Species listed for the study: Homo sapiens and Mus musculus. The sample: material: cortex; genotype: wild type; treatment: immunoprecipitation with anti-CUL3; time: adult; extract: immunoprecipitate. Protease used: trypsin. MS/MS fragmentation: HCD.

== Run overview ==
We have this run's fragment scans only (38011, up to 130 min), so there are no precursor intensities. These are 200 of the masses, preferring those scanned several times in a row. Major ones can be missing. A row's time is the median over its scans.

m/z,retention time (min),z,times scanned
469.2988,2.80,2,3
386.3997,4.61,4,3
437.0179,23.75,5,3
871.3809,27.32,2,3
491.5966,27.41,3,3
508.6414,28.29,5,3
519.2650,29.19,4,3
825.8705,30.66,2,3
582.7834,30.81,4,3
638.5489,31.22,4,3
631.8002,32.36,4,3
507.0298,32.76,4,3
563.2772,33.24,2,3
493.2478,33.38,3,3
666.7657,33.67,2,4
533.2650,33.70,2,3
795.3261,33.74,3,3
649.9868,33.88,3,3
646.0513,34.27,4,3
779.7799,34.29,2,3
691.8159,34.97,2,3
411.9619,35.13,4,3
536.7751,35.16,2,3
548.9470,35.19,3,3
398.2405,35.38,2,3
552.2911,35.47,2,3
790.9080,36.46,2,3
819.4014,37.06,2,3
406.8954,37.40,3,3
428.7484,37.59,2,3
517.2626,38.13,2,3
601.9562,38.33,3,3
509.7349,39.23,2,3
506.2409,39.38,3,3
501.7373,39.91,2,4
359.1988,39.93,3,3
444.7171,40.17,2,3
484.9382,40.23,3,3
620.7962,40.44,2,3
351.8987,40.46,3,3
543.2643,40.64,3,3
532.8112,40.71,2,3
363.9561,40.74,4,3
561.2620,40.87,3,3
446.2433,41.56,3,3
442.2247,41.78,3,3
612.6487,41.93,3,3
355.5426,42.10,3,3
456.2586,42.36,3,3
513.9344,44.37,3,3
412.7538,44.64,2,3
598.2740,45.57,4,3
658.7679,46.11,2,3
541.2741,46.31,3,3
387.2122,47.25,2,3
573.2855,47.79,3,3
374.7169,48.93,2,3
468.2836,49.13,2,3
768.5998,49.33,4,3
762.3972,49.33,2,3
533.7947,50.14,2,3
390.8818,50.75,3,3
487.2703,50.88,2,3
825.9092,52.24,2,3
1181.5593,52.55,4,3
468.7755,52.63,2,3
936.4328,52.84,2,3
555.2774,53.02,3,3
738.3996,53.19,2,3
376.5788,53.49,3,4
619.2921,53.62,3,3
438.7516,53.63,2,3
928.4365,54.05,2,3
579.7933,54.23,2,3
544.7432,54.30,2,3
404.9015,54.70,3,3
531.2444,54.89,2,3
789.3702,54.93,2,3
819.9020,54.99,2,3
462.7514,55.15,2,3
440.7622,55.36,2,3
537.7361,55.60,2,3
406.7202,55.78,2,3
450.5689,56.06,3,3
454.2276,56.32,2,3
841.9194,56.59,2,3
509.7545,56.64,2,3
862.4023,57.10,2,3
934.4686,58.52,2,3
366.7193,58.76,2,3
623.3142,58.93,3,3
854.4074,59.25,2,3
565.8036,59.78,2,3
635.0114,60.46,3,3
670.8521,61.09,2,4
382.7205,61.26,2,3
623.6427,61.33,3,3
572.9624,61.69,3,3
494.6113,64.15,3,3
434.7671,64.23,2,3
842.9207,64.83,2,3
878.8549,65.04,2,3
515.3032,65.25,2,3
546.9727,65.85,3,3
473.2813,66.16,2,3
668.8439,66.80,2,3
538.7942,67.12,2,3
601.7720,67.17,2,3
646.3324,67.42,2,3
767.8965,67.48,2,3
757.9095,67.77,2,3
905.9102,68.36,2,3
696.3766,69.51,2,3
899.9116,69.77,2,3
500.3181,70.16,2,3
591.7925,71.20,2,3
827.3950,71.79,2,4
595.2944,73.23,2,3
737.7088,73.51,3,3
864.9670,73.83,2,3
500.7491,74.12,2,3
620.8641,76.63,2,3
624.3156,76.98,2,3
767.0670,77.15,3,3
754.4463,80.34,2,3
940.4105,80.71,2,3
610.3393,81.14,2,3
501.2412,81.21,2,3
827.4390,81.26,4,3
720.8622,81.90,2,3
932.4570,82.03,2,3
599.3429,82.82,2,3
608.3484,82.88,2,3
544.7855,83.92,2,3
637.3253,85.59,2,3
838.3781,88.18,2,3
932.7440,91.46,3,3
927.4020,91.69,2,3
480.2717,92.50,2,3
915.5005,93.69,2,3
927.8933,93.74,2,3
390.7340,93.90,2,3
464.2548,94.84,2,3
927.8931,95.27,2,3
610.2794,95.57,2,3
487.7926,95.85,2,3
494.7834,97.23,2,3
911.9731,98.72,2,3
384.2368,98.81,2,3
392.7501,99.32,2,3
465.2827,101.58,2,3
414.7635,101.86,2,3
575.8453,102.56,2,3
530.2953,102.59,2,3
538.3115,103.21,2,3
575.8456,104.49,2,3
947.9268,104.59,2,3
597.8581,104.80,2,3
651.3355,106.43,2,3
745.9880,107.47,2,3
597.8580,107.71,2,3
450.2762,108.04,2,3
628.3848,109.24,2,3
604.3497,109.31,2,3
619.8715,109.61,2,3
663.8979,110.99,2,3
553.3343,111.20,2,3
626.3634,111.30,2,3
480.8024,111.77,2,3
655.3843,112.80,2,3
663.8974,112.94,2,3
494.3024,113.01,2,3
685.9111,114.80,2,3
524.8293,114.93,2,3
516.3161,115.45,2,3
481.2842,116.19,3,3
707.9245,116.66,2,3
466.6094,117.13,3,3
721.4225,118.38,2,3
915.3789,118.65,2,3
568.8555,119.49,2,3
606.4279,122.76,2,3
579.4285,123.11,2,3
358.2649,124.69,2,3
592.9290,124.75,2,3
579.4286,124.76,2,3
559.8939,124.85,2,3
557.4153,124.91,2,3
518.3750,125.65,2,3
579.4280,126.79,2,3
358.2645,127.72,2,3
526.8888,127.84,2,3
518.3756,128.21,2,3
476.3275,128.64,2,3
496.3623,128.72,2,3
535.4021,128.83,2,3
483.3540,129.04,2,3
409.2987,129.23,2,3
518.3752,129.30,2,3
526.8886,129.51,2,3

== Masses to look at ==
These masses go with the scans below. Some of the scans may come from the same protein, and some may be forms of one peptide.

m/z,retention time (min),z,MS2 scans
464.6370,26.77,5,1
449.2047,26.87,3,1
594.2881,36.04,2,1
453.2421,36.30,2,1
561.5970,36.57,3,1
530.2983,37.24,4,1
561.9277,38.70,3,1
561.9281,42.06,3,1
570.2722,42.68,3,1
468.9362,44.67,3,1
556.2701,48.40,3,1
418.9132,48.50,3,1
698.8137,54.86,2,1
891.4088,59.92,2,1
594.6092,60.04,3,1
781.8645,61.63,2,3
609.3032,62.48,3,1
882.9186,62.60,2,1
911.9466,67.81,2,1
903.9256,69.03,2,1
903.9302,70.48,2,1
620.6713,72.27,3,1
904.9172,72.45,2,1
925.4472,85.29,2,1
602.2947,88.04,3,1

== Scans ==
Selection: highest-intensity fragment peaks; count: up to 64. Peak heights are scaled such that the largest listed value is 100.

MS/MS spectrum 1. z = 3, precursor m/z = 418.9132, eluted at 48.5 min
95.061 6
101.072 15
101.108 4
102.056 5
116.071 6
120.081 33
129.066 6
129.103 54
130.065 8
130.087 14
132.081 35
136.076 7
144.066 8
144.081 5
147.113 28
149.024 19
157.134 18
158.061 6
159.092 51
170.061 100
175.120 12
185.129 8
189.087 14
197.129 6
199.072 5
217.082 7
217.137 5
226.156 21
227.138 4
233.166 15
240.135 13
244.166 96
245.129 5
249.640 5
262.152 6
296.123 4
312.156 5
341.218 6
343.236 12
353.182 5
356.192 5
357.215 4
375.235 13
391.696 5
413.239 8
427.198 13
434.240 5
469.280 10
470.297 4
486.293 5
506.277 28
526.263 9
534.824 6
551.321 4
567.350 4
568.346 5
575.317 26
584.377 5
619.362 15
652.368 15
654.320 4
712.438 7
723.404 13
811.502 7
Interpreted peaks: 147.113 [y1], 244.166 [y2], 343.236 [y3], 584.377 [y5], 712.438 [y6], 811.502 [y7], 470.297 [y8++], 534.824 [y9++], 506.277 [b8++], 129.103 [y1-H2O], 130.087 [y1-NH3], 226.156 [y2-H2O], 227.138 [y2-NH3], 567.350 [y5-NH3], 427.198 [b3-NH3], 526.263 [b4-NH3], 654.320 [b5-NH3], 391.696 [b6-NH3++], 413.239 [prec-NH3+++], 341.218 [internal QLV], 356.192 [internal VQQ], 357.215 [internal EKV], 469.280 [internal VQQL], 101.072 [Q immonium], 101.108 [K immonium], 102.056 [E immonium], 159.092 [W immonium]
Possible sequences:
- WEKVQQLVPK [99%]

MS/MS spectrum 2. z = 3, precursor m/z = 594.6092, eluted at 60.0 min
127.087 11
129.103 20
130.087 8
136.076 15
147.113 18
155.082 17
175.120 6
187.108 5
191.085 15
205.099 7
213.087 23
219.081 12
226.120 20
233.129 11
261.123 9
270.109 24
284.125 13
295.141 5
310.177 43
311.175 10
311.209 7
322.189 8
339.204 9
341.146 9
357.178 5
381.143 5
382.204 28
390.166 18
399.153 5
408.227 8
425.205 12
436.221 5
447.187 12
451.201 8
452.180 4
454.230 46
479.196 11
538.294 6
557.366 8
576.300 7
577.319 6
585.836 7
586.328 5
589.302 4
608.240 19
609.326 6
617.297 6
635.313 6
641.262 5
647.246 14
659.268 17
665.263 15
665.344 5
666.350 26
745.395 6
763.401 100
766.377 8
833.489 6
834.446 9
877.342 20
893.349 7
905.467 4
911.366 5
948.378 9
Interpreted peaks: 147.113 [y1], 310.177 [y2], 425.205 [y3], 538.294 [y4], 609.326 [y5], 666.350 [y6], 763.401 [y7], 382.204 [y7++], 834.446 [y8], 905.467 [y9], 219.081 [b2], 479.196 [b4], 608.240 [b5], 665.263 [b6], 877.342 [b8], 948.378 [b9], 129.103 [y1-H2O], 130.087 [y1-NH3], 745.395 [y7-H2O], 155.082 [b2-CH4SO], 647.246 [b6-H2O], 191.085 [a2], 451.201 [a4], 213.087 [internal PD], 226.120 [internal APG], 233.129 [internal PY-CO], 261.123 [internal PY], 270.109 [internal GPD], 284.125 [internal Q[Deamidated]GP], 339.204 [internal PGAL], 341.146 [internal GPDA], 357.178 [internal GALD], 390.166 [internal PYQ[Deamidated]], 399.153 [internal Q[Deamidated]GPD], 447.187 [internal PYQ[Deamidated]G], 454.230 [internal PGALD], 617.297 [internal PGALDY], 659.268 [internal PYQ[Deamidated]GPD], 136.076 [Y immonium]
Possible sequences:
- M[Oxidation]APYQ[Deamidated]GPDAAPGALDYK [98%]

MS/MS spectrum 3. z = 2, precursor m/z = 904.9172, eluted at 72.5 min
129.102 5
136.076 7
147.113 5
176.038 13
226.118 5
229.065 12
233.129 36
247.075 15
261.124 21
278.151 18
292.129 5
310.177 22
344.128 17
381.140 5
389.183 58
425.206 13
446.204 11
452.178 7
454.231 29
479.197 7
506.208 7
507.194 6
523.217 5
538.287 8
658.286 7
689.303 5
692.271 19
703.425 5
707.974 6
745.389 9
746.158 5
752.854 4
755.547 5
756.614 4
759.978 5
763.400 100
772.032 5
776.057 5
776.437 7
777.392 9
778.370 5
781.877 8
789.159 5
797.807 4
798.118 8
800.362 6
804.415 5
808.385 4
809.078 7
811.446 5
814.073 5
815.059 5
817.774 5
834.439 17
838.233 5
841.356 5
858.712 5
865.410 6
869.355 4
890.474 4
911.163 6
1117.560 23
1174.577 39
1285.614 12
Against scan 2, the neutral mass is about 27.01 Da heavier. The peaks in common include that scan's y1, y2, y3, y4, y7 and y8. Shifted by that mass: that scan's b6 to 692.271.
Interpreted peaks: 147.113 [y1], 310.177 [y2], 425.206 [y3], 538.287 [y4], 763.400 [y7], 834.439 [y8], 1117.560 [y11], 1174.577 [y12], 781.877 [y15++], 176.038 [b1], 247.075 [b2], 344.128 [b3], 507.194 [b4], 692.271 [b6], 129.102 [y1-H2O], 745.389 [y7-H2O], 1285.614 [y13-NH3], 808.385 [y16-H2O++], 229.065 [b2-H2O], 479.197 [a4], 226.118 [internal APG], 233.129 [internal PY-CO], 261.124 [internal PY], 292.129 [internal YQ], 389.183 [internal PYQ], 446.204 [internal PYQG], 454.231 [internal PGALD], 658.286 [internal PYQGPD], 136.076 [Y immonium]
Possible sequences:
- [Formyl]-M[Oxidation]APYQGPDAAPGALDYK [90%]

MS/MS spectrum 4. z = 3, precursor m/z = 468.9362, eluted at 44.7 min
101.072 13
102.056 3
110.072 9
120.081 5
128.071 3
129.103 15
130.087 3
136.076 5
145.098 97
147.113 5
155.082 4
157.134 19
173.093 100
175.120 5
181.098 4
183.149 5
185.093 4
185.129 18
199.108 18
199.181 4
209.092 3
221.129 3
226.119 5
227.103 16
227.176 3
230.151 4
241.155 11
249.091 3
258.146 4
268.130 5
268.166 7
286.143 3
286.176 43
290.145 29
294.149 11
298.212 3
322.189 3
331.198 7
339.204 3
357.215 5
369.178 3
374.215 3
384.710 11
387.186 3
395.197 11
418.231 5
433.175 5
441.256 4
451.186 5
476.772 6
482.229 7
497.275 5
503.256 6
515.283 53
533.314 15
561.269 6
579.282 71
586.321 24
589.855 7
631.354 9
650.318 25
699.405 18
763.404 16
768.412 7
Interpreted peaks: 175.120 [y1], 374.215 [y3], 503.256 [y4], 631.354 [y5], 768.412 [y6], 384.710 [y6++], 441.256 [y7++], 476.772 [y8++], 533.314 [y9++], 589.855 [y10++], 227.103 [b2], 209.092 [b2-H2O], 128.071 [a1], 199.108 [a2], 101.072 [Q immonium], 102.056 [E immonium], 110.072 [H immonium]
Possible sequences:
- [Delta:H(2)C(2)]-EAILAIHKEAQR [35%]

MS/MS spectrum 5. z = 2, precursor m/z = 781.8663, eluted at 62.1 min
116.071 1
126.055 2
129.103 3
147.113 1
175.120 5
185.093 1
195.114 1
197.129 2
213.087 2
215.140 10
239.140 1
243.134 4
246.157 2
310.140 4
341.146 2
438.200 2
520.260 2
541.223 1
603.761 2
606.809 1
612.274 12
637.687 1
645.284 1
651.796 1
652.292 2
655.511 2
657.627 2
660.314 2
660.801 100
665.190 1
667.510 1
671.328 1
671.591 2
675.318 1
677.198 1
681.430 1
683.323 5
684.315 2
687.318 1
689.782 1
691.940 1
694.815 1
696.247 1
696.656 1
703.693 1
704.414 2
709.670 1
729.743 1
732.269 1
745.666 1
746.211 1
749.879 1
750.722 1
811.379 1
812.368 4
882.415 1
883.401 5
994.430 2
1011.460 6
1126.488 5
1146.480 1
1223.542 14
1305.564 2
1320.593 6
Interpreted peaks: none
Possible sequences: unknown

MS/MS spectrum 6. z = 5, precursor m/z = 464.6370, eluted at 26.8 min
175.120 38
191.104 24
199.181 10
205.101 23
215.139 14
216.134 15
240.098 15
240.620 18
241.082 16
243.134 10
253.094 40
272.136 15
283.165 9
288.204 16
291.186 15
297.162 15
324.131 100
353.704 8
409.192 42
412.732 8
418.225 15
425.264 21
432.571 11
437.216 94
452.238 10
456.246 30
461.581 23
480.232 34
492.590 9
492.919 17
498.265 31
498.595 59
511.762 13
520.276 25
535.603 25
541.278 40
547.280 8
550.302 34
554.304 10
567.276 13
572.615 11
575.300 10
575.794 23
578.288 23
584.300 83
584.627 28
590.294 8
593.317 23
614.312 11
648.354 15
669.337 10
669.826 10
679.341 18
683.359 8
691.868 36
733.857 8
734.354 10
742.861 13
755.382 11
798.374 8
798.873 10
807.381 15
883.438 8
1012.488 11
Interpreted peaks: 175.120 [y1], 288.204 [y2], 425.264 [y3], 554.304 [y4], 755.382 [y6], 883.438 [y7], 1012.488 [y8], 614.312 [y10++], 742.861 [y12++], 807.381 [y13++], 272.136 [b2], 409.192 [b3], 205.101 [b3++], 480.232 [b4], 240.620 [b4++], 593.317 [b5], 297.162 [b5++], 353.704 [b6++], 418.225 [b7++], 590.294 [b10++], 669.337 [y11-H2O++], 669.826 [y11-NH3++], 733.857 [y12-H2O++], 798.374 [y13-H2O++], 798.873 [y13-NH3++], 452.238 [a4], 324.131 [internal DHA], 437.216 [internal DHAL], 734.354 [y12-H2O++ isotope]
Possible sequences:
- RDHALLEEQSKQ[Deamidated]QSNEHLR [85%]
- RDHALLEEQSKQQ[Deamidated]SNEHLR [10%]
- RDHALLEEQSKQQSN[Deamidated]EHLR [5%]
Too few site-determining ions to place the modification firmly.

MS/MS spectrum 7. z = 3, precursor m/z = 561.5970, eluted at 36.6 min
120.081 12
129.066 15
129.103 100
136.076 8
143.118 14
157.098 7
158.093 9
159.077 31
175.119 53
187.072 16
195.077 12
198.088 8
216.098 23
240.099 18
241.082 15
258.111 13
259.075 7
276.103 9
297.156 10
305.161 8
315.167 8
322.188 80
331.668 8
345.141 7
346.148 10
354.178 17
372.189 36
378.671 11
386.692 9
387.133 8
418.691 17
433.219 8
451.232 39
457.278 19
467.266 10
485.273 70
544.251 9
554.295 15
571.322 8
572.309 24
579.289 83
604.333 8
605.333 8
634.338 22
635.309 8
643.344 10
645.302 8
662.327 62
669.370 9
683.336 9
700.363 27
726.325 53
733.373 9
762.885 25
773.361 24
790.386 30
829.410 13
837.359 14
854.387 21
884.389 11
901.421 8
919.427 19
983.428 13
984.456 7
Interpreted peaks: 175.119 [y1], 322.188 [y2], 451.232 [y3], 579.289 [y4], 726.325 [y5], 854.387 [y6], 983.428 [y7], 187.072 [b2], 315.167 [b3], 372.189 [b4], 485.273 [b5], 572.309 [b6], 700.363 [b7], 829.410 [b8], 158.093 [y1-NH3], 305.161 [y2-NH3], 433.219 [y3-H2O], 662.327 [y5-CH4SO], 790.386 [y6-CH4SO], 837.359 [y6-NH3], 418.691 [y6-H2O++], 919.427 [y7-CH4SO], 297.156 [b3-H2O], 354.178 [b4-H2O], 467.266 [b5-H2O], 554.295 [b6-H2O], 683.336 [b7-NH3], 159.077 [a2], 457.278 [a5], 198.088 [internal SQ-H2O], 216.098 [internal SQ], 240.099 [internal QE-H2O], 258.111 [internal QE], 276.103 [internal QM[Oxidation]], 345.141 [internal SQE], 120.081 [F immonium]
Possible sequences:
- DAKGISQEQM[Oxidation]QEFR [90%]

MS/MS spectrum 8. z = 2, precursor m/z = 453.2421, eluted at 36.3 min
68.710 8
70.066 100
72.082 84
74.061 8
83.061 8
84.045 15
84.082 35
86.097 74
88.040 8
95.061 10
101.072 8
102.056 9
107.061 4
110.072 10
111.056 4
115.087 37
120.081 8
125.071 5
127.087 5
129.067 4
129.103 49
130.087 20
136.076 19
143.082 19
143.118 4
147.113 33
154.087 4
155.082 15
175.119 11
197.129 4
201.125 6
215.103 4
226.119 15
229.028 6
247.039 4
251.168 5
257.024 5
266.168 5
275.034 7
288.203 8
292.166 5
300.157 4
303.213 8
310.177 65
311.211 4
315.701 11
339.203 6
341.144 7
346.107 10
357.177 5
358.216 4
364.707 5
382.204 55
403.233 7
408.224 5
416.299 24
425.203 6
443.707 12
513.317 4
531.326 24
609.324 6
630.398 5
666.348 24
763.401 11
Against scan 2, this peptide measures about 876.34 Da lighter. The peaks in common include scan 2's y1, y2, y3, y5, y6, y7 and y7++.
Interpreted peaks: 147.113 [y1], 310.177 [y2], 425.203 [y3], 609.324 [y5], 666.348 [y6], 763.401 [y7], 382.204 [y7++], 143.082 [b2], 129.103 [y1-H2O], 130.087 [y1-NH3], 292.166 [y2-H2O], 125.071 [b2-H2O], 115.087 [a2], 101.072 [internal GA-CO], 127.087 [internal PG-CO], 129.067 [internal GA], 155.082 [internal PG], 226.119 [internal APG], 300.157 [internal ALD], 339.203 [internal PGAL], 357.177 [internal GALD], 70.066 [P immonium], 84.082 [K-NH3 immonium], 86.097 [L/I immonium], 88.040 [D immonium], 136.076 [Y immonium]
Possible sequences:
- AAPGALDYK [99%]

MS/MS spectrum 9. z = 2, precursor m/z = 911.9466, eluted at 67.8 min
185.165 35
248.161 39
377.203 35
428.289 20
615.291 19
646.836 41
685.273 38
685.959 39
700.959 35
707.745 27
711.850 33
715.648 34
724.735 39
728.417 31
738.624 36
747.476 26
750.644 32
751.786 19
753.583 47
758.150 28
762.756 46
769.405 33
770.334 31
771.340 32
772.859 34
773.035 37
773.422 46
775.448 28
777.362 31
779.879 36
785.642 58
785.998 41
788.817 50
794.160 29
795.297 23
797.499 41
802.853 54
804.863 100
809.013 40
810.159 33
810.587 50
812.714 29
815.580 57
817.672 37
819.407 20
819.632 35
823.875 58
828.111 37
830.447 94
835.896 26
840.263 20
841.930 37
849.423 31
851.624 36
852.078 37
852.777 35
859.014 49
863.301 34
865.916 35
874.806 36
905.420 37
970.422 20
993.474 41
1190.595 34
Interpreted peaks: 248.161 [y2], 377.203 [y3], 773.422 [y6], 830.447 [y7], 1190.595 [y10], 615.291 [b6-H2O]
Possible sequences:
- QFASQANM[Oxidation]VGPWIQ[Deamidated]TK [55%]

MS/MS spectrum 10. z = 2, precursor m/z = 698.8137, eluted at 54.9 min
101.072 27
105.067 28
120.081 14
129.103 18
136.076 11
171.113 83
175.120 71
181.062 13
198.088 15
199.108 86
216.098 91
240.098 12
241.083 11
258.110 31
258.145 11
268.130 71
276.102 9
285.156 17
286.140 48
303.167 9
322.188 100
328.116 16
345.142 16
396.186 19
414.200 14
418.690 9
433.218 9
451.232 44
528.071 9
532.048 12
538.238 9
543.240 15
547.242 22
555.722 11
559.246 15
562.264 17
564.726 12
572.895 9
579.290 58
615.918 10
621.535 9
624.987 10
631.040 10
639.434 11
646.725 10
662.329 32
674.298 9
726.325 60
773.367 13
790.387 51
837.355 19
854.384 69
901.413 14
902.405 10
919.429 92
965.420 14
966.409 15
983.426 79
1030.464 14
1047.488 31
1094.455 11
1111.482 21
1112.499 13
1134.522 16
Against scan 7, the neutral mass is about 286.16 Da lighter. Shared peaks include scan 7's y1, y2, y3, y4, y5, y6 and y7. Moved by the same mass: scan 7's b7 to 414.200 (b4 here), b8 to 543.240 (b5 here).
Interpreted peaks: 175.120 [y1], 322.188 [y2], 451.232 [y3], 579.290 [y4], 726.325 [y5], 854.384 [y6], 983.426 [y7], 1111.482 [y8], 199.108 [b2], 286.140 [b3], 414.200 [b4], 543.240 [b5], 433.218 [y3-H2O], 562.264 [y4-NH3], 662.329 [y5-CH4SO], 790.387 [y6-CH4SO], 837.355 [y6-NH3], 418.690 [y6-H2O++], 919.429 [y7-CH4SO], 965.420 [y7-H2O], 966.409 [y7-NH3], 1047.488 [y8-CH4SO], 1094.455 [y8-NH3], 547.242 [y8-H2O++], 1134.522 [y9-CH4SO], 268.130 [b3-H2O], 396.186 [b4-H2O], 171.113 [a2], 258.145 [a3], 198.088 [internal SQ-H2O], 216.098 [internal SQ], 240.098 [internal QE-H2O], 258.110 [internal QE], 276.102 [internal QM[Oxidation]], 345.142 [internal SQE], 101.072 [Q immonium], 120.081 [F immonium]
Possible sequences:
- [Formyl]-GISQEQM[Oxidation]QEFR [90%]

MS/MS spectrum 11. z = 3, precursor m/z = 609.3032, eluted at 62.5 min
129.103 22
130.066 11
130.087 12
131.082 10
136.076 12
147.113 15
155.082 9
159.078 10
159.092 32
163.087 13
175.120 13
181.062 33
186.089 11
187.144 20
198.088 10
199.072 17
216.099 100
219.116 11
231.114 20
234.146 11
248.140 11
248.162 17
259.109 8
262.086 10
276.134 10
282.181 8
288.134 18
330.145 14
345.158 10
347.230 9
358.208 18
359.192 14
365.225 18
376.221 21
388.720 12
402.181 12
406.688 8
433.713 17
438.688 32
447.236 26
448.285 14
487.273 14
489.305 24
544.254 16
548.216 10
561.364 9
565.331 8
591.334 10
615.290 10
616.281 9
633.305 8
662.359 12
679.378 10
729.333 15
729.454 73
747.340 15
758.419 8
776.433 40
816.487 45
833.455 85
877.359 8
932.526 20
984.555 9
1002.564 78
Interpreted peaks: 147.113 [y1], 248.162 [y2], 376.221 [y3], 489.305 [y4], 679.378 [y5], 776.433 [y6], 388.720 [y6++], 833.455 [y7], 932.526 [y8], 276.134 [b2], 633.305 [b6], 747.340 [b7], 129.103 [y1-H2O], 130.087 [y1-NH3], 358.208 [y3-H2O], 359.192 [y3-NH3], 662.359 [y5-NH3], 758.419 [y6-H2O], 259.109 [b2-NH3], 330.145 [b3-NH3], 544.254 [b5-H2O], 615.290 [b6-H2O], 616.281 [b6-NH3], 729.333 [b7-H2O], 877.359 [b8-NH3], 248.140 [a2], 345.158 [internal GPW[Trp->Kynurenin]], 159.092 [W immonium]
Possible sequences:
- QFASQANM[Oxidation]VGPW[Trp->Kynurenin]IQTK [90%]

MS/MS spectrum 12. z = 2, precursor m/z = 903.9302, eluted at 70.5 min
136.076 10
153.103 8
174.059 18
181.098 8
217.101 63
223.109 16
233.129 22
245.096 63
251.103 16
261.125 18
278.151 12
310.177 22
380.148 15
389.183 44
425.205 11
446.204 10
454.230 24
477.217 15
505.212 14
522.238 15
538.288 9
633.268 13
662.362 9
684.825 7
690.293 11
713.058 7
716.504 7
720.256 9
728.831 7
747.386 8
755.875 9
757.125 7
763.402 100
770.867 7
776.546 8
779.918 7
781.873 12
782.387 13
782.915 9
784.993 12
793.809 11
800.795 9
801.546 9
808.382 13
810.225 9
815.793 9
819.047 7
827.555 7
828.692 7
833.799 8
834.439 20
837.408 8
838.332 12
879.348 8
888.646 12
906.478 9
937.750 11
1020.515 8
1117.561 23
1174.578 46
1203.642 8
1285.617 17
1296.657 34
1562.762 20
Relative to scan 8, the neutral mass is about 901.38 Da heavier. Shared peaks include scan 8's y2, y3 and y7.
Interpreted peaks: 310.177 [y2], 425.205 [y3], 538.288 [y4], 763.402 [y7], 834.439 [y8], 1020.515 [y10], 1117.561 [y11], 1174.578 [y12], 1562.762 [y15], 781.873 [y15++], 174.059 [b1], 245.096 [b2], 505.212 [b4], 633.268 [b5], 690.293 [b6], 1285.617 [y13-NH3], 217.101 [a2], 477.217 [a4], 233.129 [internal PY-CO], 261.125 [internal PY], 389.183 [internal PYQ], 446.204 [internal PYQG], 454.230 [internal PGALD], 136.076 [Y immonium]
Possible sequences:
- [Acetyl]-MAPYQGPDAAPGALDYK [90%]

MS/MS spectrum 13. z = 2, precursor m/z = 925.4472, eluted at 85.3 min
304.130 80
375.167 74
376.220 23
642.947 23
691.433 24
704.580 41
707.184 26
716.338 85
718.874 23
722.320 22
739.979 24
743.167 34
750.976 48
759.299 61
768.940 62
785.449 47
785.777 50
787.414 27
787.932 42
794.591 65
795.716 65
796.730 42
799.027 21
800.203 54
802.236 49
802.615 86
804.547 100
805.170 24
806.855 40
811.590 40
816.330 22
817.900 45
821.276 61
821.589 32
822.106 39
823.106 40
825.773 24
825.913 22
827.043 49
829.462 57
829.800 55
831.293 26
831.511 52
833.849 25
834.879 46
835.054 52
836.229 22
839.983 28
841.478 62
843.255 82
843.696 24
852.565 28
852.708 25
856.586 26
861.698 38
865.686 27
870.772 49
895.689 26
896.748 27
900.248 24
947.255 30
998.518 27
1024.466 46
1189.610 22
Interpreted peaks: 376.220 [y3], 829.462 [y7], 1189.610 [y10], 304.130 [b2], 375.167 [b3]
Possible sequences:
- [Formyl]-QFASQANM[Oxidation]VGPWIQTK [40%]

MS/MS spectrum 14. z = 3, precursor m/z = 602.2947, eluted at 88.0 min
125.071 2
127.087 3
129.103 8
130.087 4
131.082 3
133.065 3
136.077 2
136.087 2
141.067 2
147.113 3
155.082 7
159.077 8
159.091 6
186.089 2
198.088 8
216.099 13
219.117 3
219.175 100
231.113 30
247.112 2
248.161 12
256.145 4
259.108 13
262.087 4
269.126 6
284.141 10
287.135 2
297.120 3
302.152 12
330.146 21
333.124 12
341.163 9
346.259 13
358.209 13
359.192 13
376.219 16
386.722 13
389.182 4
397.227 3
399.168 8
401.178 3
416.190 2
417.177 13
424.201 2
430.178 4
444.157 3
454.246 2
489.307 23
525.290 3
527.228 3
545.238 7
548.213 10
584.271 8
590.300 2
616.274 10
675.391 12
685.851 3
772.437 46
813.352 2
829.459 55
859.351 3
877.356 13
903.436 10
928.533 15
Relative to scan 11, the neutral mass is about 21.03 Da lighter. The peaks in common include that scan's y1, y2, y3 and y4.
Interpreted peaks: 147.113 [y1], 248.161 [y2], 376.219 [y3], 489.307 [y4], 675.391 [y5], 772.437 [y6], 386.722 [y6++], 829.459 [y7], 928.533 [y8], 259.108 [b2], 330.146 [b3], 417.177 [b4], 545.238 [b5], 616.274 [b6], 877.356 [b8], 129.103 [y1-H2O], 130.087 [y1-NH3], 358.209 [y3-H2O], 359.192 [y3-NH3], 685.851 [y12-H2O++], 399.168 [b4-H2O], 527.228 [b5-H2O], 813.352 [b8-CH4SO], 859.351 [b8-H2O], 231.113 [a2], 302.152 [a3], 389.182 [a4], 127.087 [internal GP-CO], 131.082 [internal AS-CO], 141.067 [internal AS-H2O], 155.082 [internal GP], 159.077 [internal AS], 186.089 [internal AN], 198.088 [internal SQ-H2O], 216.099 [internal SQ], 219.117 [internal M[Oxidation]V-CO], 247.112 [internal M[Oxidation]V], 256.145 [internal PW-CO], 262.087 [internal NM[Oxidation]], 269.126 [internal ASQ-H2O], 284.141 [internal PW], 287.135 [internal ASQ], 333.124 [internal ANM[Oxidation]], 341.163 [internal GPW], 397.227 [internal PWI], 401.178 [internal SQAN], 454.246 [internal GPWI], 159.091 [W immonium]
Possible sequences:
- [Gln->pyro-Glu]-QFASQANM[Oxidation]VGPWIQTK [99%]

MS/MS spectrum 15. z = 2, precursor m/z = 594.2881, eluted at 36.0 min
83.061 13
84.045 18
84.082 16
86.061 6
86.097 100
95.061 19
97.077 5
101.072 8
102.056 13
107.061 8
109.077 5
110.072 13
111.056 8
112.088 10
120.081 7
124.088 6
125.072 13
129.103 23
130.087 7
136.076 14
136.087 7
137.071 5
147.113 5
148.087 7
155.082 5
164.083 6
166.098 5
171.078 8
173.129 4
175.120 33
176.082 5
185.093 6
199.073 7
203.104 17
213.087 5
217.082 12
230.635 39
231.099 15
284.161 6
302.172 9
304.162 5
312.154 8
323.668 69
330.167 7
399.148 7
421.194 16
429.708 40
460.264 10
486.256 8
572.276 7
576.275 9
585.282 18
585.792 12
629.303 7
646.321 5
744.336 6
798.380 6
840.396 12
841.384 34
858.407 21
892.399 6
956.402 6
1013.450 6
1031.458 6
Interpreted peaks: 175.120 [y1], 304.162 [y2], 460.264 [y3], 323.668 [y5++], 858.407 [y7], 429.708 [y7++], 217.082 [b2], 330.167 [b3], 1013.450 [b9], 629.303 [y5-NH3], 744.336 [y6-NH3], 840.396 [y7-H2O], 841.384 [y7-NH3], 421.194 [y7-NH3++], 199.073 [b2-H2O], 312.154 [b3-H2O], 302.172 [a3], 585.282 [prec-H2O++], 185.093 [internal PD-CO], 213.087 [internal PD], 399.148 [internal PDAD], 84.045 [E-H2O immonium], 86.097 [L/I immonium], 102.056 [E immonium], 112.088 [R-NH3 immonium]
Possible sequences:
- [Formyl]-STLPDADRER [65%]
- S[Formyl]TLPDADRER [15%]
- ST[Formyl]LPDADRER [5%]
Too few site-determining ions to place the modification firmly.

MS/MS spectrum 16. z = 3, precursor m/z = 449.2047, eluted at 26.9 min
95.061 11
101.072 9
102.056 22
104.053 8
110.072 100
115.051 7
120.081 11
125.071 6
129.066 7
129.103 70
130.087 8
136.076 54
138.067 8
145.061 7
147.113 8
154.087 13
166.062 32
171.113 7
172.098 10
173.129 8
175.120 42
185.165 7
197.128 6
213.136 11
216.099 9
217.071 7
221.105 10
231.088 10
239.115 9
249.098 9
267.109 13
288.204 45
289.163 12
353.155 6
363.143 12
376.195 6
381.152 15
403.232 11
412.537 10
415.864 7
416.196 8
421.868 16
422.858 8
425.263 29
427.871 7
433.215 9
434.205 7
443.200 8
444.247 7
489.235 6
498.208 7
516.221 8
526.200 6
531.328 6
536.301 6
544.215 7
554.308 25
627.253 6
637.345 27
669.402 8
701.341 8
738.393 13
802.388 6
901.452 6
Interpreted peaks: 175.120 [y1], 288.204 [y2], 425.263 [y3], 213.136 [y3++], 554.308 [y4], 701.341 [y5], 802.388 [y6], 166.062 [b1], 267.109 [b2], 381.152 [b3], 544.215 [b4], 536.301 [y4-H2O], 637.345 [y5-CH4SO], 738.393 [y6-CH4SO], 901.452 [y7-CH4SO], 249.098 [b2-H2O], 363.143 [b3-H2O], 526.200 [b4-H2O], 627.253 [b5-H2O], 138.067 [a1], 239.115 [a2], 353.155 [a3], 516.221 [a4], 427.871 [prec-CH4SO+++], 443.200 [prec-H2O+++], 216.099 [internal TN], 102.056 [E immonium], 104.053 [M immonium], 110.072 [H immonium], 136.076 [Y immonium]
Possible sequences:
- [Formyl]-HTNYTM[Oxidation]EHIR [45%]
- [Formyl]-HTNYTM[Oxidation]EHLR [45%]
Mass alone cannot separate the I and L versions.

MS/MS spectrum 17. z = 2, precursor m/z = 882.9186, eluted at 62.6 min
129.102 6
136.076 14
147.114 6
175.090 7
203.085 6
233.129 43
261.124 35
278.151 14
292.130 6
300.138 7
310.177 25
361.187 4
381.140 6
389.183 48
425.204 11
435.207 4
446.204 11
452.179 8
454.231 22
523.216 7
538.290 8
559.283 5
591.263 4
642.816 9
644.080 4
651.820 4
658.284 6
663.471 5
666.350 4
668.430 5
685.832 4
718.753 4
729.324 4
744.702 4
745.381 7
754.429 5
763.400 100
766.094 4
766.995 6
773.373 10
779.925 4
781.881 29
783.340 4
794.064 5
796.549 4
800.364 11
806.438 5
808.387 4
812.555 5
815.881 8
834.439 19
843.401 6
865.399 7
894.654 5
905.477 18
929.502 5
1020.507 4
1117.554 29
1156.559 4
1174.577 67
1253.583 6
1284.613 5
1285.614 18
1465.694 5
Relative to scan 12, this peptide measures about 42.02 Da lighter. Shared peaks include scan 12's y3, y4, y7, y8, y10, y11, y12 and y15++.
Interpreted peaks: 147.114 [y1], 310.177 [y2], 425.204 [y3], 538.290 [y4], 666.350 [y6], 763.400 [y7], 834.439 [y8], 905.477 [y9], 1020.507 [y10], 1117.554 [y11], 559.283 [y11++], 1174.577 [y12], 651.820 [y13++], 1465.694 [y14], 781.881 [y15++], 203.085 [b2], 300.138 [b3], 591.263 [b5], 129.102 [y1-H2O], 745.381 [y7-H2O], 1156.559 [y12-H2O], 1284.613 [y13-H2O], 1285.614 [y13-NH3], 642.816 [y13-H2O++], 773.373 [y15-NH3++], 808.387 [y16-H2O++], 175.090 [a2], 233.129 [internal PY-CO], 261.124 [internal PY], 292.130 [internal YQ], 389.183 [internal PYQ], 446.204 [internal PYQG], 454.231 [internal PGALD], 658.284 [internal PYQGPD], 136.076 [Y immonium]
Possible sequences:
- MAPYQGPDAAPGALDYK [99%]

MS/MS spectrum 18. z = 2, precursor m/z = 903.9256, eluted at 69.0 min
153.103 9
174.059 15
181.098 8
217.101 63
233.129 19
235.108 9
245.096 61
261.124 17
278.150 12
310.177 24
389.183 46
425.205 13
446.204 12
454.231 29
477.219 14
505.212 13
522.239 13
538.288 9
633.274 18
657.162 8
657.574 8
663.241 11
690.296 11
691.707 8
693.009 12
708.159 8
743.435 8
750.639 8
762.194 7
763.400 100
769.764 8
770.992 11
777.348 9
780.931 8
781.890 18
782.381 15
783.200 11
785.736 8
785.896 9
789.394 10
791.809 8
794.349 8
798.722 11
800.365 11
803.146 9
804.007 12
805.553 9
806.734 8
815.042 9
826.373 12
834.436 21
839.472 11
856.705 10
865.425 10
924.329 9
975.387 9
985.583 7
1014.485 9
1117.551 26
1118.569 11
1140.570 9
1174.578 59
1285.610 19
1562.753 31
Same precursor as scan 12. The peaks in common include scan 12's y2, y3, y4, y7, y8, y11, y12 and y15.
Interpreted peaks: 310.177 [y2], 425.205 [y3], 538.288 [y4], 763.400 [y7], 834.436 [y8], 1117.551 [y11], 1174.578 [y12], 1562.753 [y15], 174.059 [b1], 245.096 [b2], 505.212 [b4], 633.274 [b5], 690.296 [b6], 1285.610 [y13-NH3], 217.101 [a2], 477.219 [a4], 233.129 [internal PY-CO], 261.124 [internal PY], 389.183 [internal PYQ], 446.204 [internal PYQG], 454.231 [internal PGALD]
Possible sequences:
- [Acetyl]-MAPYQGPDAAPGALDYK [90%]

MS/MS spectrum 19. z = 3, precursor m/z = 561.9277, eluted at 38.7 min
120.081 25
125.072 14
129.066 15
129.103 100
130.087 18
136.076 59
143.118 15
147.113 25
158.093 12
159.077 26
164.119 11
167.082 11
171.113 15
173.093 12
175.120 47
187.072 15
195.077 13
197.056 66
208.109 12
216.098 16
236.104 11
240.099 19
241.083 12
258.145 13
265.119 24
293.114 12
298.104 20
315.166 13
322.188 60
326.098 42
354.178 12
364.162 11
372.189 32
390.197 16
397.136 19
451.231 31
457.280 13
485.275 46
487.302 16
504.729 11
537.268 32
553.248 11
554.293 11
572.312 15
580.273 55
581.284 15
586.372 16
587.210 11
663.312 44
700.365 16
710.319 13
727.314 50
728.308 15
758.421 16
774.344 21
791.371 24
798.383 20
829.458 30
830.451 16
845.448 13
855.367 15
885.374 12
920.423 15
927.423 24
Against scan 7, this peptide measures about 0.99 Da heavier. Shared peaks include that scan's b3, b4, b5, b6, b7, y1, y2 and y3. Moved by the same mass: scan 7's y4 to 580.273, y5 to 727.314, y6 to 855.367.
Interpreted peaks: 175.120 [y1], 322.188 [y2], 451.231 [y3], 580.273 [y4], 727.314 [y5], 364.162 [y5++], 855.367 [y6], 187.072 [b2], 315.166 [b3], 372.189 [b4], 485.275 [b5], 572.312 [b6], 700.365 [b7], 158.093 [y1-NH3], 663.312 [y5-CH4SO], 791.371 [y6-CH4SO], 354.178 [b4-H2O], 554.293 [b6-H2O], 159.077 [a2], 457.280 [a5], 258.145 [internal GIS], 120.081 [F immonium]
Possible sequences:
- DAKGISQEQM[Oxidation]Q[Deamidated]EFR [99%]

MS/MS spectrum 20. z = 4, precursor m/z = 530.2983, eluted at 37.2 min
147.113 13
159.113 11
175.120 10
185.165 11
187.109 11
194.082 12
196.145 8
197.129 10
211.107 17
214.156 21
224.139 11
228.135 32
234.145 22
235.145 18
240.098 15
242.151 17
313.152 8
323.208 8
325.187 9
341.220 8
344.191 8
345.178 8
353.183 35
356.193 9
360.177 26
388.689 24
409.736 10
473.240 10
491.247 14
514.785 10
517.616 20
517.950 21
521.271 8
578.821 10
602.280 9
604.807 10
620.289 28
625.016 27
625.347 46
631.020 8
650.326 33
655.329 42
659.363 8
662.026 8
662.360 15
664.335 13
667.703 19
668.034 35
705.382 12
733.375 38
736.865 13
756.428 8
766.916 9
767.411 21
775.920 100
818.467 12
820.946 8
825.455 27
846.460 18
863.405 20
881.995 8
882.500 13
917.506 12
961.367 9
Interpreted peaks: 147.113 [y1], 234.145 [y2], 491.247 [y4], 620.289 [y5], 733.375 [y6], 846.460 [y7], 775.920 [y13++], 517.616 [y13+++], 825.455 [y14++], 881.995 [y15++], 631.020 [y16+++], 228.135 [b2], 356.193 [b3], 344.191 [y3-H2O], 345.178 [y3-NH3], 473.240 [y4-H2O], 602.280 [y5-H2O], 766.916 [y13-H2O++], 767.411 [y13-NH3++], 211.107 [b2-NH3], 341.220 [internal QLV], 705.382 [internal PKRDHA], 517.950 [y13+++ isotope], 882.500 [y15++ isotope]
Possible sequences:
- VQQLVPKRDHALLEEQSK [99%]

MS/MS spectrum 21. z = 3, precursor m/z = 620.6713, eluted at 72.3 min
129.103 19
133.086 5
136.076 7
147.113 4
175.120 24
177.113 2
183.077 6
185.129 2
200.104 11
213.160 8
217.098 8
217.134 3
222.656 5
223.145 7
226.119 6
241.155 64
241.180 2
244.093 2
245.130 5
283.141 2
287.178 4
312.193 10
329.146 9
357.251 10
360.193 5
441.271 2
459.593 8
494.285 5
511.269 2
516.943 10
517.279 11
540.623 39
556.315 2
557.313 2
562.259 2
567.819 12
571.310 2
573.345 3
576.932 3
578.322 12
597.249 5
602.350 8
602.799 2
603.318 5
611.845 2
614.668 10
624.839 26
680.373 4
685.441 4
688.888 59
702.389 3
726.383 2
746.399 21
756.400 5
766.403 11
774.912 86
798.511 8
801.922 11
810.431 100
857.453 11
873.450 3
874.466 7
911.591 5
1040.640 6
Interpreted peaks: 175.120 [y1], 222.656 [y3++], 573.345 [y4], 287.178 [y4++], 702.389 [y5], 494.285 [y8++], 567.819 [y9++], 624.839 [y10++], 688.888 [y11++], 746.399 [y12++], 774.912 [y13++], 516.943 [y13+++], 810.431 [y14++], 540.623 [y14+++], 241.155 [b2], 312.193 [b3], 726.383 [b7], 873.450 [b8], 756.400 [y6-NH3], 857.453 [y7-NH3], 680.373 [y11-NH3++], 766.403 [y13-NH3++], 801.922 [y14-NH3++], 223.145 [b2-H2O], 213.160 [a2], 614.668 [prec-H2O+++], 185.129 [internal LA], 244.093 [internal AGD], 517.279 [y13+++ isotope]
Possible sequences:
- [Formyl]-VLAGDKNFITAEELRR [85%]

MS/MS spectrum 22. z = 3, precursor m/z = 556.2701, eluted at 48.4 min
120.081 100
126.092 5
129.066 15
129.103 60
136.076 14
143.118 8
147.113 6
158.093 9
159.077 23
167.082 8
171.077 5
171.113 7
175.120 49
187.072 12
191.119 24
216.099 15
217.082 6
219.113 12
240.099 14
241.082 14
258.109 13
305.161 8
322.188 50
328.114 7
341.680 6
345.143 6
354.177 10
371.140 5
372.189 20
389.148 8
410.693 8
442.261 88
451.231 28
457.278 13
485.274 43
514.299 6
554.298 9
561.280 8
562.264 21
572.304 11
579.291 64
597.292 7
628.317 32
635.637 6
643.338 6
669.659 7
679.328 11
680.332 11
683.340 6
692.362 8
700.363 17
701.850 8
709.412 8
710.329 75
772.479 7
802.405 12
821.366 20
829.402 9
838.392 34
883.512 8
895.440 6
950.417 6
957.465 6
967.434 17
Against scan 7, this peptide measures about 15.98 Da lighter. Recurring here: that scan's b5, b6, b7, b8, y1, y2, y3 and y4. Moved by the same mass: scan 7's y5 to 710.329, y6 to 838.392, y7 to 967.434.
Interpreted peaks: 175.120 [y1], 322.188 [y2], 451.231 [y3], 579.291 [y4], 710.329 [y5], 838.392 [y6], 967.434 [y7], 187.072 [b2], 372.189 [b4], 485.274 [b5], 572.304 [b6], 700.363 [b7], 829.402 [b8], 957.465 [b9], 158.093 [y1-NH3], 305.161 [y2-NH3], 561.280 [y4-H2O], 562.264 [y4-NH3], 821.366 [y6-NH3], 410.693 [y6-H2O++], 354.177 [b4-H2O], 554.298 [b6-H2O], 683.340 [b7-NH3], 341.680 [b7-H2O++], 159.077 [a2], 457.278 [a5], 143.118 [internal GI-CO], 171.113 [internal GI], 216.099 [internal SQ], 240.099 [internal QE-H2O], 258.109 [internal QE], 345.143 [internal SQE], 371.140 [internal EQM-H2O], 389.148 [internal EQM], 120.081 [F immonium]
Possible sequences:
- DAKGISQEQMQEFR [99%]

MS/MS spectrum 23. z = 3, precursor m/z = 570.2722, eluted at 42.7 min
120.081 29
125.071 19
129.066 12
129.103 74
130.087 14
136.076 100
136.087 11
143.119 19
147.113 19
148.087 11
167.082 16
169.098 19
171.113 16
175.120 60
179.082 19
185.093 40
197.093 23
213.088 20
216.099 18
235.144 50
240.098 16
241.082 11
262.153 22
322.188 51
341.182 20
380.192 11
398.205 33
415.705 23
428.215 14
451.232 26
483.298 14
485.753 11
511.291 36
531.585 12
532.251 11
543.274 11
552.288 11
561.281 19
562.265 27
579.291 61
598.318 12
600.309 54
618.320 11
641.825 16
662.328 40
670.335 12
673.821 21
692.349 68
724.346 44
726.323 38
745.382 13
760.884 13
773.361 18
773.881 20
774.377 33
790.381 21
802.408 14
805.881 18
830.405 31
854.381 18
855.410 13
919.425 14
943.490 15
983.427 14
Compared with scan 7, the neutral mass is about 26.03 Da heavier. Recurring here: scan 7's y1, y2, y3, y4, y5, y6 and y7. Shifted by that mass: scan 7's b4 to 398.205, b5 to 511.291.
Interpreted peaks: 175.120 [y1], 322.188 [y2], 451.232 [y3], 579.291 [y4], 726.323 [y5], 854.381 [y6], 983.427 [y7], 213.088 [b2], 341.182 [b3], 398.205 [b4], 511.291 [b5], 598.318 [b6], 855.410 [b8], 428.215 [b8++], 561.281 [y4-H2O], 562.265 [y4-NH3], 662.328 [y5-CH4SO], 790.381 [y6-CH4SO], 919.425 [y7-CH4SO], 380.192 [b4-H2O], 185.093 [a2], 120.081 [F immonium]
Possible sequences:
- [Delta:H(2)C(2)]-DAKGISQEQM[Oxidation]QEFR [90%]

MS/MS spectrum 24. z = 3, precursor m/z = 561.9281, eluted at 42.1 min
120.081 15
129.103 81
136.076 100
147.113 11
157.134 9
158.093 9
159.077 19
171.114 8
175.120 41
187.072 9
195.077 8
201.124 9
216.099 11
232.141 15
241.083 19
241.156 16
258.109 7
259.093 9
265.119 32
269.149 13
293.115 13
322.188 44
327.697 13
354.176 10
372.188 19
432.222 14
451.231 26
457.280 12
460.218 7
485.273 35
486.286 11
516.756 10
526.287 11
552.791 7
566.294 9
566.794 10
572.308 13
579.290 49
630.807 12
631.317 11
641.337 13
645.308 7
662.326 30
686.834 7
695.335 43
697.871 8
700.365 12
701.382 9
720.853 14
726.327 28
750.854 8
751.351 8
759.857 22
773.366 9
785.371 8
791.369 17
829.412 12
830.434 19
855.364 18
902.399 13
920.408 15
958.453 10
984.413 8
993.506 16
The same precursor as scan 19, but 3 min later. A modification may sit on another residue here, which would move the fragments between the two sites. Shared peaks include that scan's b4, b5, b6, b7, y1, y2, y3 and y6.
Interpreted peaks: 175.120 [y1], 322.188 [y2], 451.231 [y3], 579.290 [y4], 726.327 [y5], 855.364 [y6], 984.413 [y7], 187.072 [b2], 372.188 [b4], 485.273 [b5], 572.308 [b6], 700.365 [b7], 829.412 [b8], 958.453 [b9], 158.093 [y1-NH3], 662.326 [y5-CH4SO], 791.369 [y6-CH4SO], 920.408 [y7-CH4SO], 354.176 [b4-H2O], 159.077 [a2], 457.280 [a5], 120.081 [F immonium]
Possible sequences:
- DAKGISQEQ[Deamidated]M[Oxidation]QEFR [99%]

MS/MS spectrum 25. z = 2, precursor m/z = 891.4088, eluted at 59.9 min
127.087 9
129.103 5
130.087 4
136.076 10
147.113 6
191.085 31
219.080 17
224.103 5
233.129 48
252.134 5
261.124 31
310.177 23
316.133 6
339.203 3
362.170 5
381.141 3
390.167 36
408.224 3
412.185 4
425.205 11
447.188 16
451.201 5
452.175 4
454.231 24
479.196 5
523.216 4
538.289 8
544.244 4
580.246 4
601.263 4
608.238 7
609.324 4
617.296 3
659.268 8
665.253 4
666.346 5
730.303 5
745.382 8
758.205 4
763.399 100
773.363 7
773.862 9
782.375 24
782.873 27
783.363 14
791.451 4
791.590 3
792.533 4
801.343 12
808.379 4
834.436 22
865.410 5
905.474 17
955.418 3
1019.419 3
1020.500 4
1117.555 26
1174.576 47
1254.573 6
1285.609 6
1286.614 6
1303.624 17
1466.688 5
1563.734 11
Same neutral mass as scan 2, in a different charge state and at about the same time. Shared peaks include scan 2's y2, y3, y4, y5, y6, y7, y8 and y9.
Interpreted peaks: 147.113 [y1], 310.177 [y2], 425.205 [y3], 538.289 [y4], 609.324 [y5], 666.346 [y6], 763.399 [y7], 834.436 [y8], 905.474 [y9], 1020.500 [y10], 1117.555 [y11], 1174.576 [y12], 1303.624 [y13], 1466.688 [y14], 1563.734 [y15], 782.375 [y15++], 219.080 [b2], 316.133 [b3], 479.196 [b4], 608.238 [b5], 1019.419 [b10], 129.103 [y1-H2O], 130.087 [y1-NH3], 745.382 [y7-H2O], 1285.609 [y13-H2O], 773.363 [y15-H2O++], 773.862 [y15-NH3++], 252.134 [b3-CH4SO], 544.244 [b5-CH4SO], 601.263 [b6-CH4SO], 955.418 [b10-CH4SO], 191.085 [a2], 451.201 [a4], 580.246 [a5], 233.129 [internal PY-CO], 261.124 [internal PY], 339.203 [internal PGAL], 390.167 [internal PYQ[Deamidated]], 447.188 [internal PYQ[Deamidated]G], 454.231 [internal PGALD], 617.296 [internal PGALDY], 659.268 [internal PYQ[Deamidated]GPD], 136.076 [Y immonium], 782.873 [y15++ isotope], 1286.614 [y13-H2O isotope]
Possible sequences:
- M[Oxidation]APYQ[Deamidated]GPDAAPGALDYK [99%]

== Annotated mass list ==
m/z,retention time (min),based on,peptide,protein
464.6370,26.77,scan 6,RDHALLEEQSKQ[Deamidated]QSNEHLR (site uncertain),Actn4
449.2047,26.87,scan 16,[Formyl]-HTNYTM[Oxidation]EHIR (I or L uncertain),Actn4 (or a close relative)
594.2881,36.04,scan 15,[Formyl]-STLPDADRER (site uncertain),Actn4
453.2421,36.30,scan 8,AAPGALDYK,Actn4
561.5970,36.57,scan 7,DAKGISQEQM[Oxidation]QEFR,Actn4
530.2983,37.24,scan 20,VQQLVPKRDHALLEEQSK,Actn4
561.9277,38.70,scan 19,DAKGISQEQM[Oxidation]Q[Deamidated]EFR,Actn4
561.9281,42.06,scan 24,DAKGISQEQ[Deamidated]M[Oxidation]QEFR,Actn4
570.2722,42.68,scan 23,[Delta:H(2)C(2)]-DAKGISQEQM[Oxidation]QEFR,Actn4
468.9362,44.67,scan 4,[Delta:H(2)C(2)]-EAILAIHKEAQR (only a guess),"Actn4, if the peptide is right"
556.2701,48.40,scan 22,DAKGISQEQMQEFR,Actn4
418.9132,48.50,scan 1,WEKVQQLVPK,Actn4
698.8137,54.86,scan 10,[Formyl]-GISQEQM[Oxidation]QEFR,Actn4
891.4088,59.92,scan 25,M[Oxidation]APYQ[Deamidated]GPDAAPGALDYK,Actn4
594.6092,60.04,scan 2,M[Oxidation]APYQ[Deamidated]GPDAAPGALDYK,Actn4
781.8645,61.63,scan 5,not assigned,-
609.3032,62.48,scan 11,QFASQANM[Oxidation]VGPW[Trp->Kynurenin]IQTK,Actn4
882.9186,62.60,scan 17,MAPYQGPDAAPGALDYK,Actn4
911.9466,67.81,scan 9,QFASQANM[Oxidation]VGPWIQ[Deamidated]TK (uncertain),"Actn4, if the peptide is right"
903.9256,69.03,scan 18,[Acetyl]-MAPYQGPDAAPGALDYK,Actn4
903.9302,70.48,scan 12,[Acetyl]-MAPYQGPDAAPGALDYK,Actn4
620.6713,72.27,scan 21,[Formyl]-VLAGDKNFITAEELRR,Actn4
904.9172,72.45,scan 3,[Formyl]-M[Oxidation]APYQGPDAAPGALDYK,Actn4
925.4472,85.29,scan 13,[Formyl]-QFASQANM[Oxidation]VGPWIQTK (only a guess),"Actn4, if the peptide is right"
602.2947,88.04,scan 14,[Gln->pyro-Glu]-QFASQANM[Oxidation]VGPWIQTK,Actn4

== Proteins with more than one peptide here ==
- Scans 1, 2, 3, 6, 7, 8, 10, 11, 12, 14, 15, 16, 17, 18, 19, 20, 21, 22, 23, 24 and 25: 11 peptides of Alpha-actinin-4 (Actn4, P57780). These scans cover residues 576-585, 624-652, 654-669, 725-734, 759-772, 855-870 and 884-900 of its 912 residues. 1 of the peptides could also come from a close relative. Scans 4, 9 and 13 may belong here too.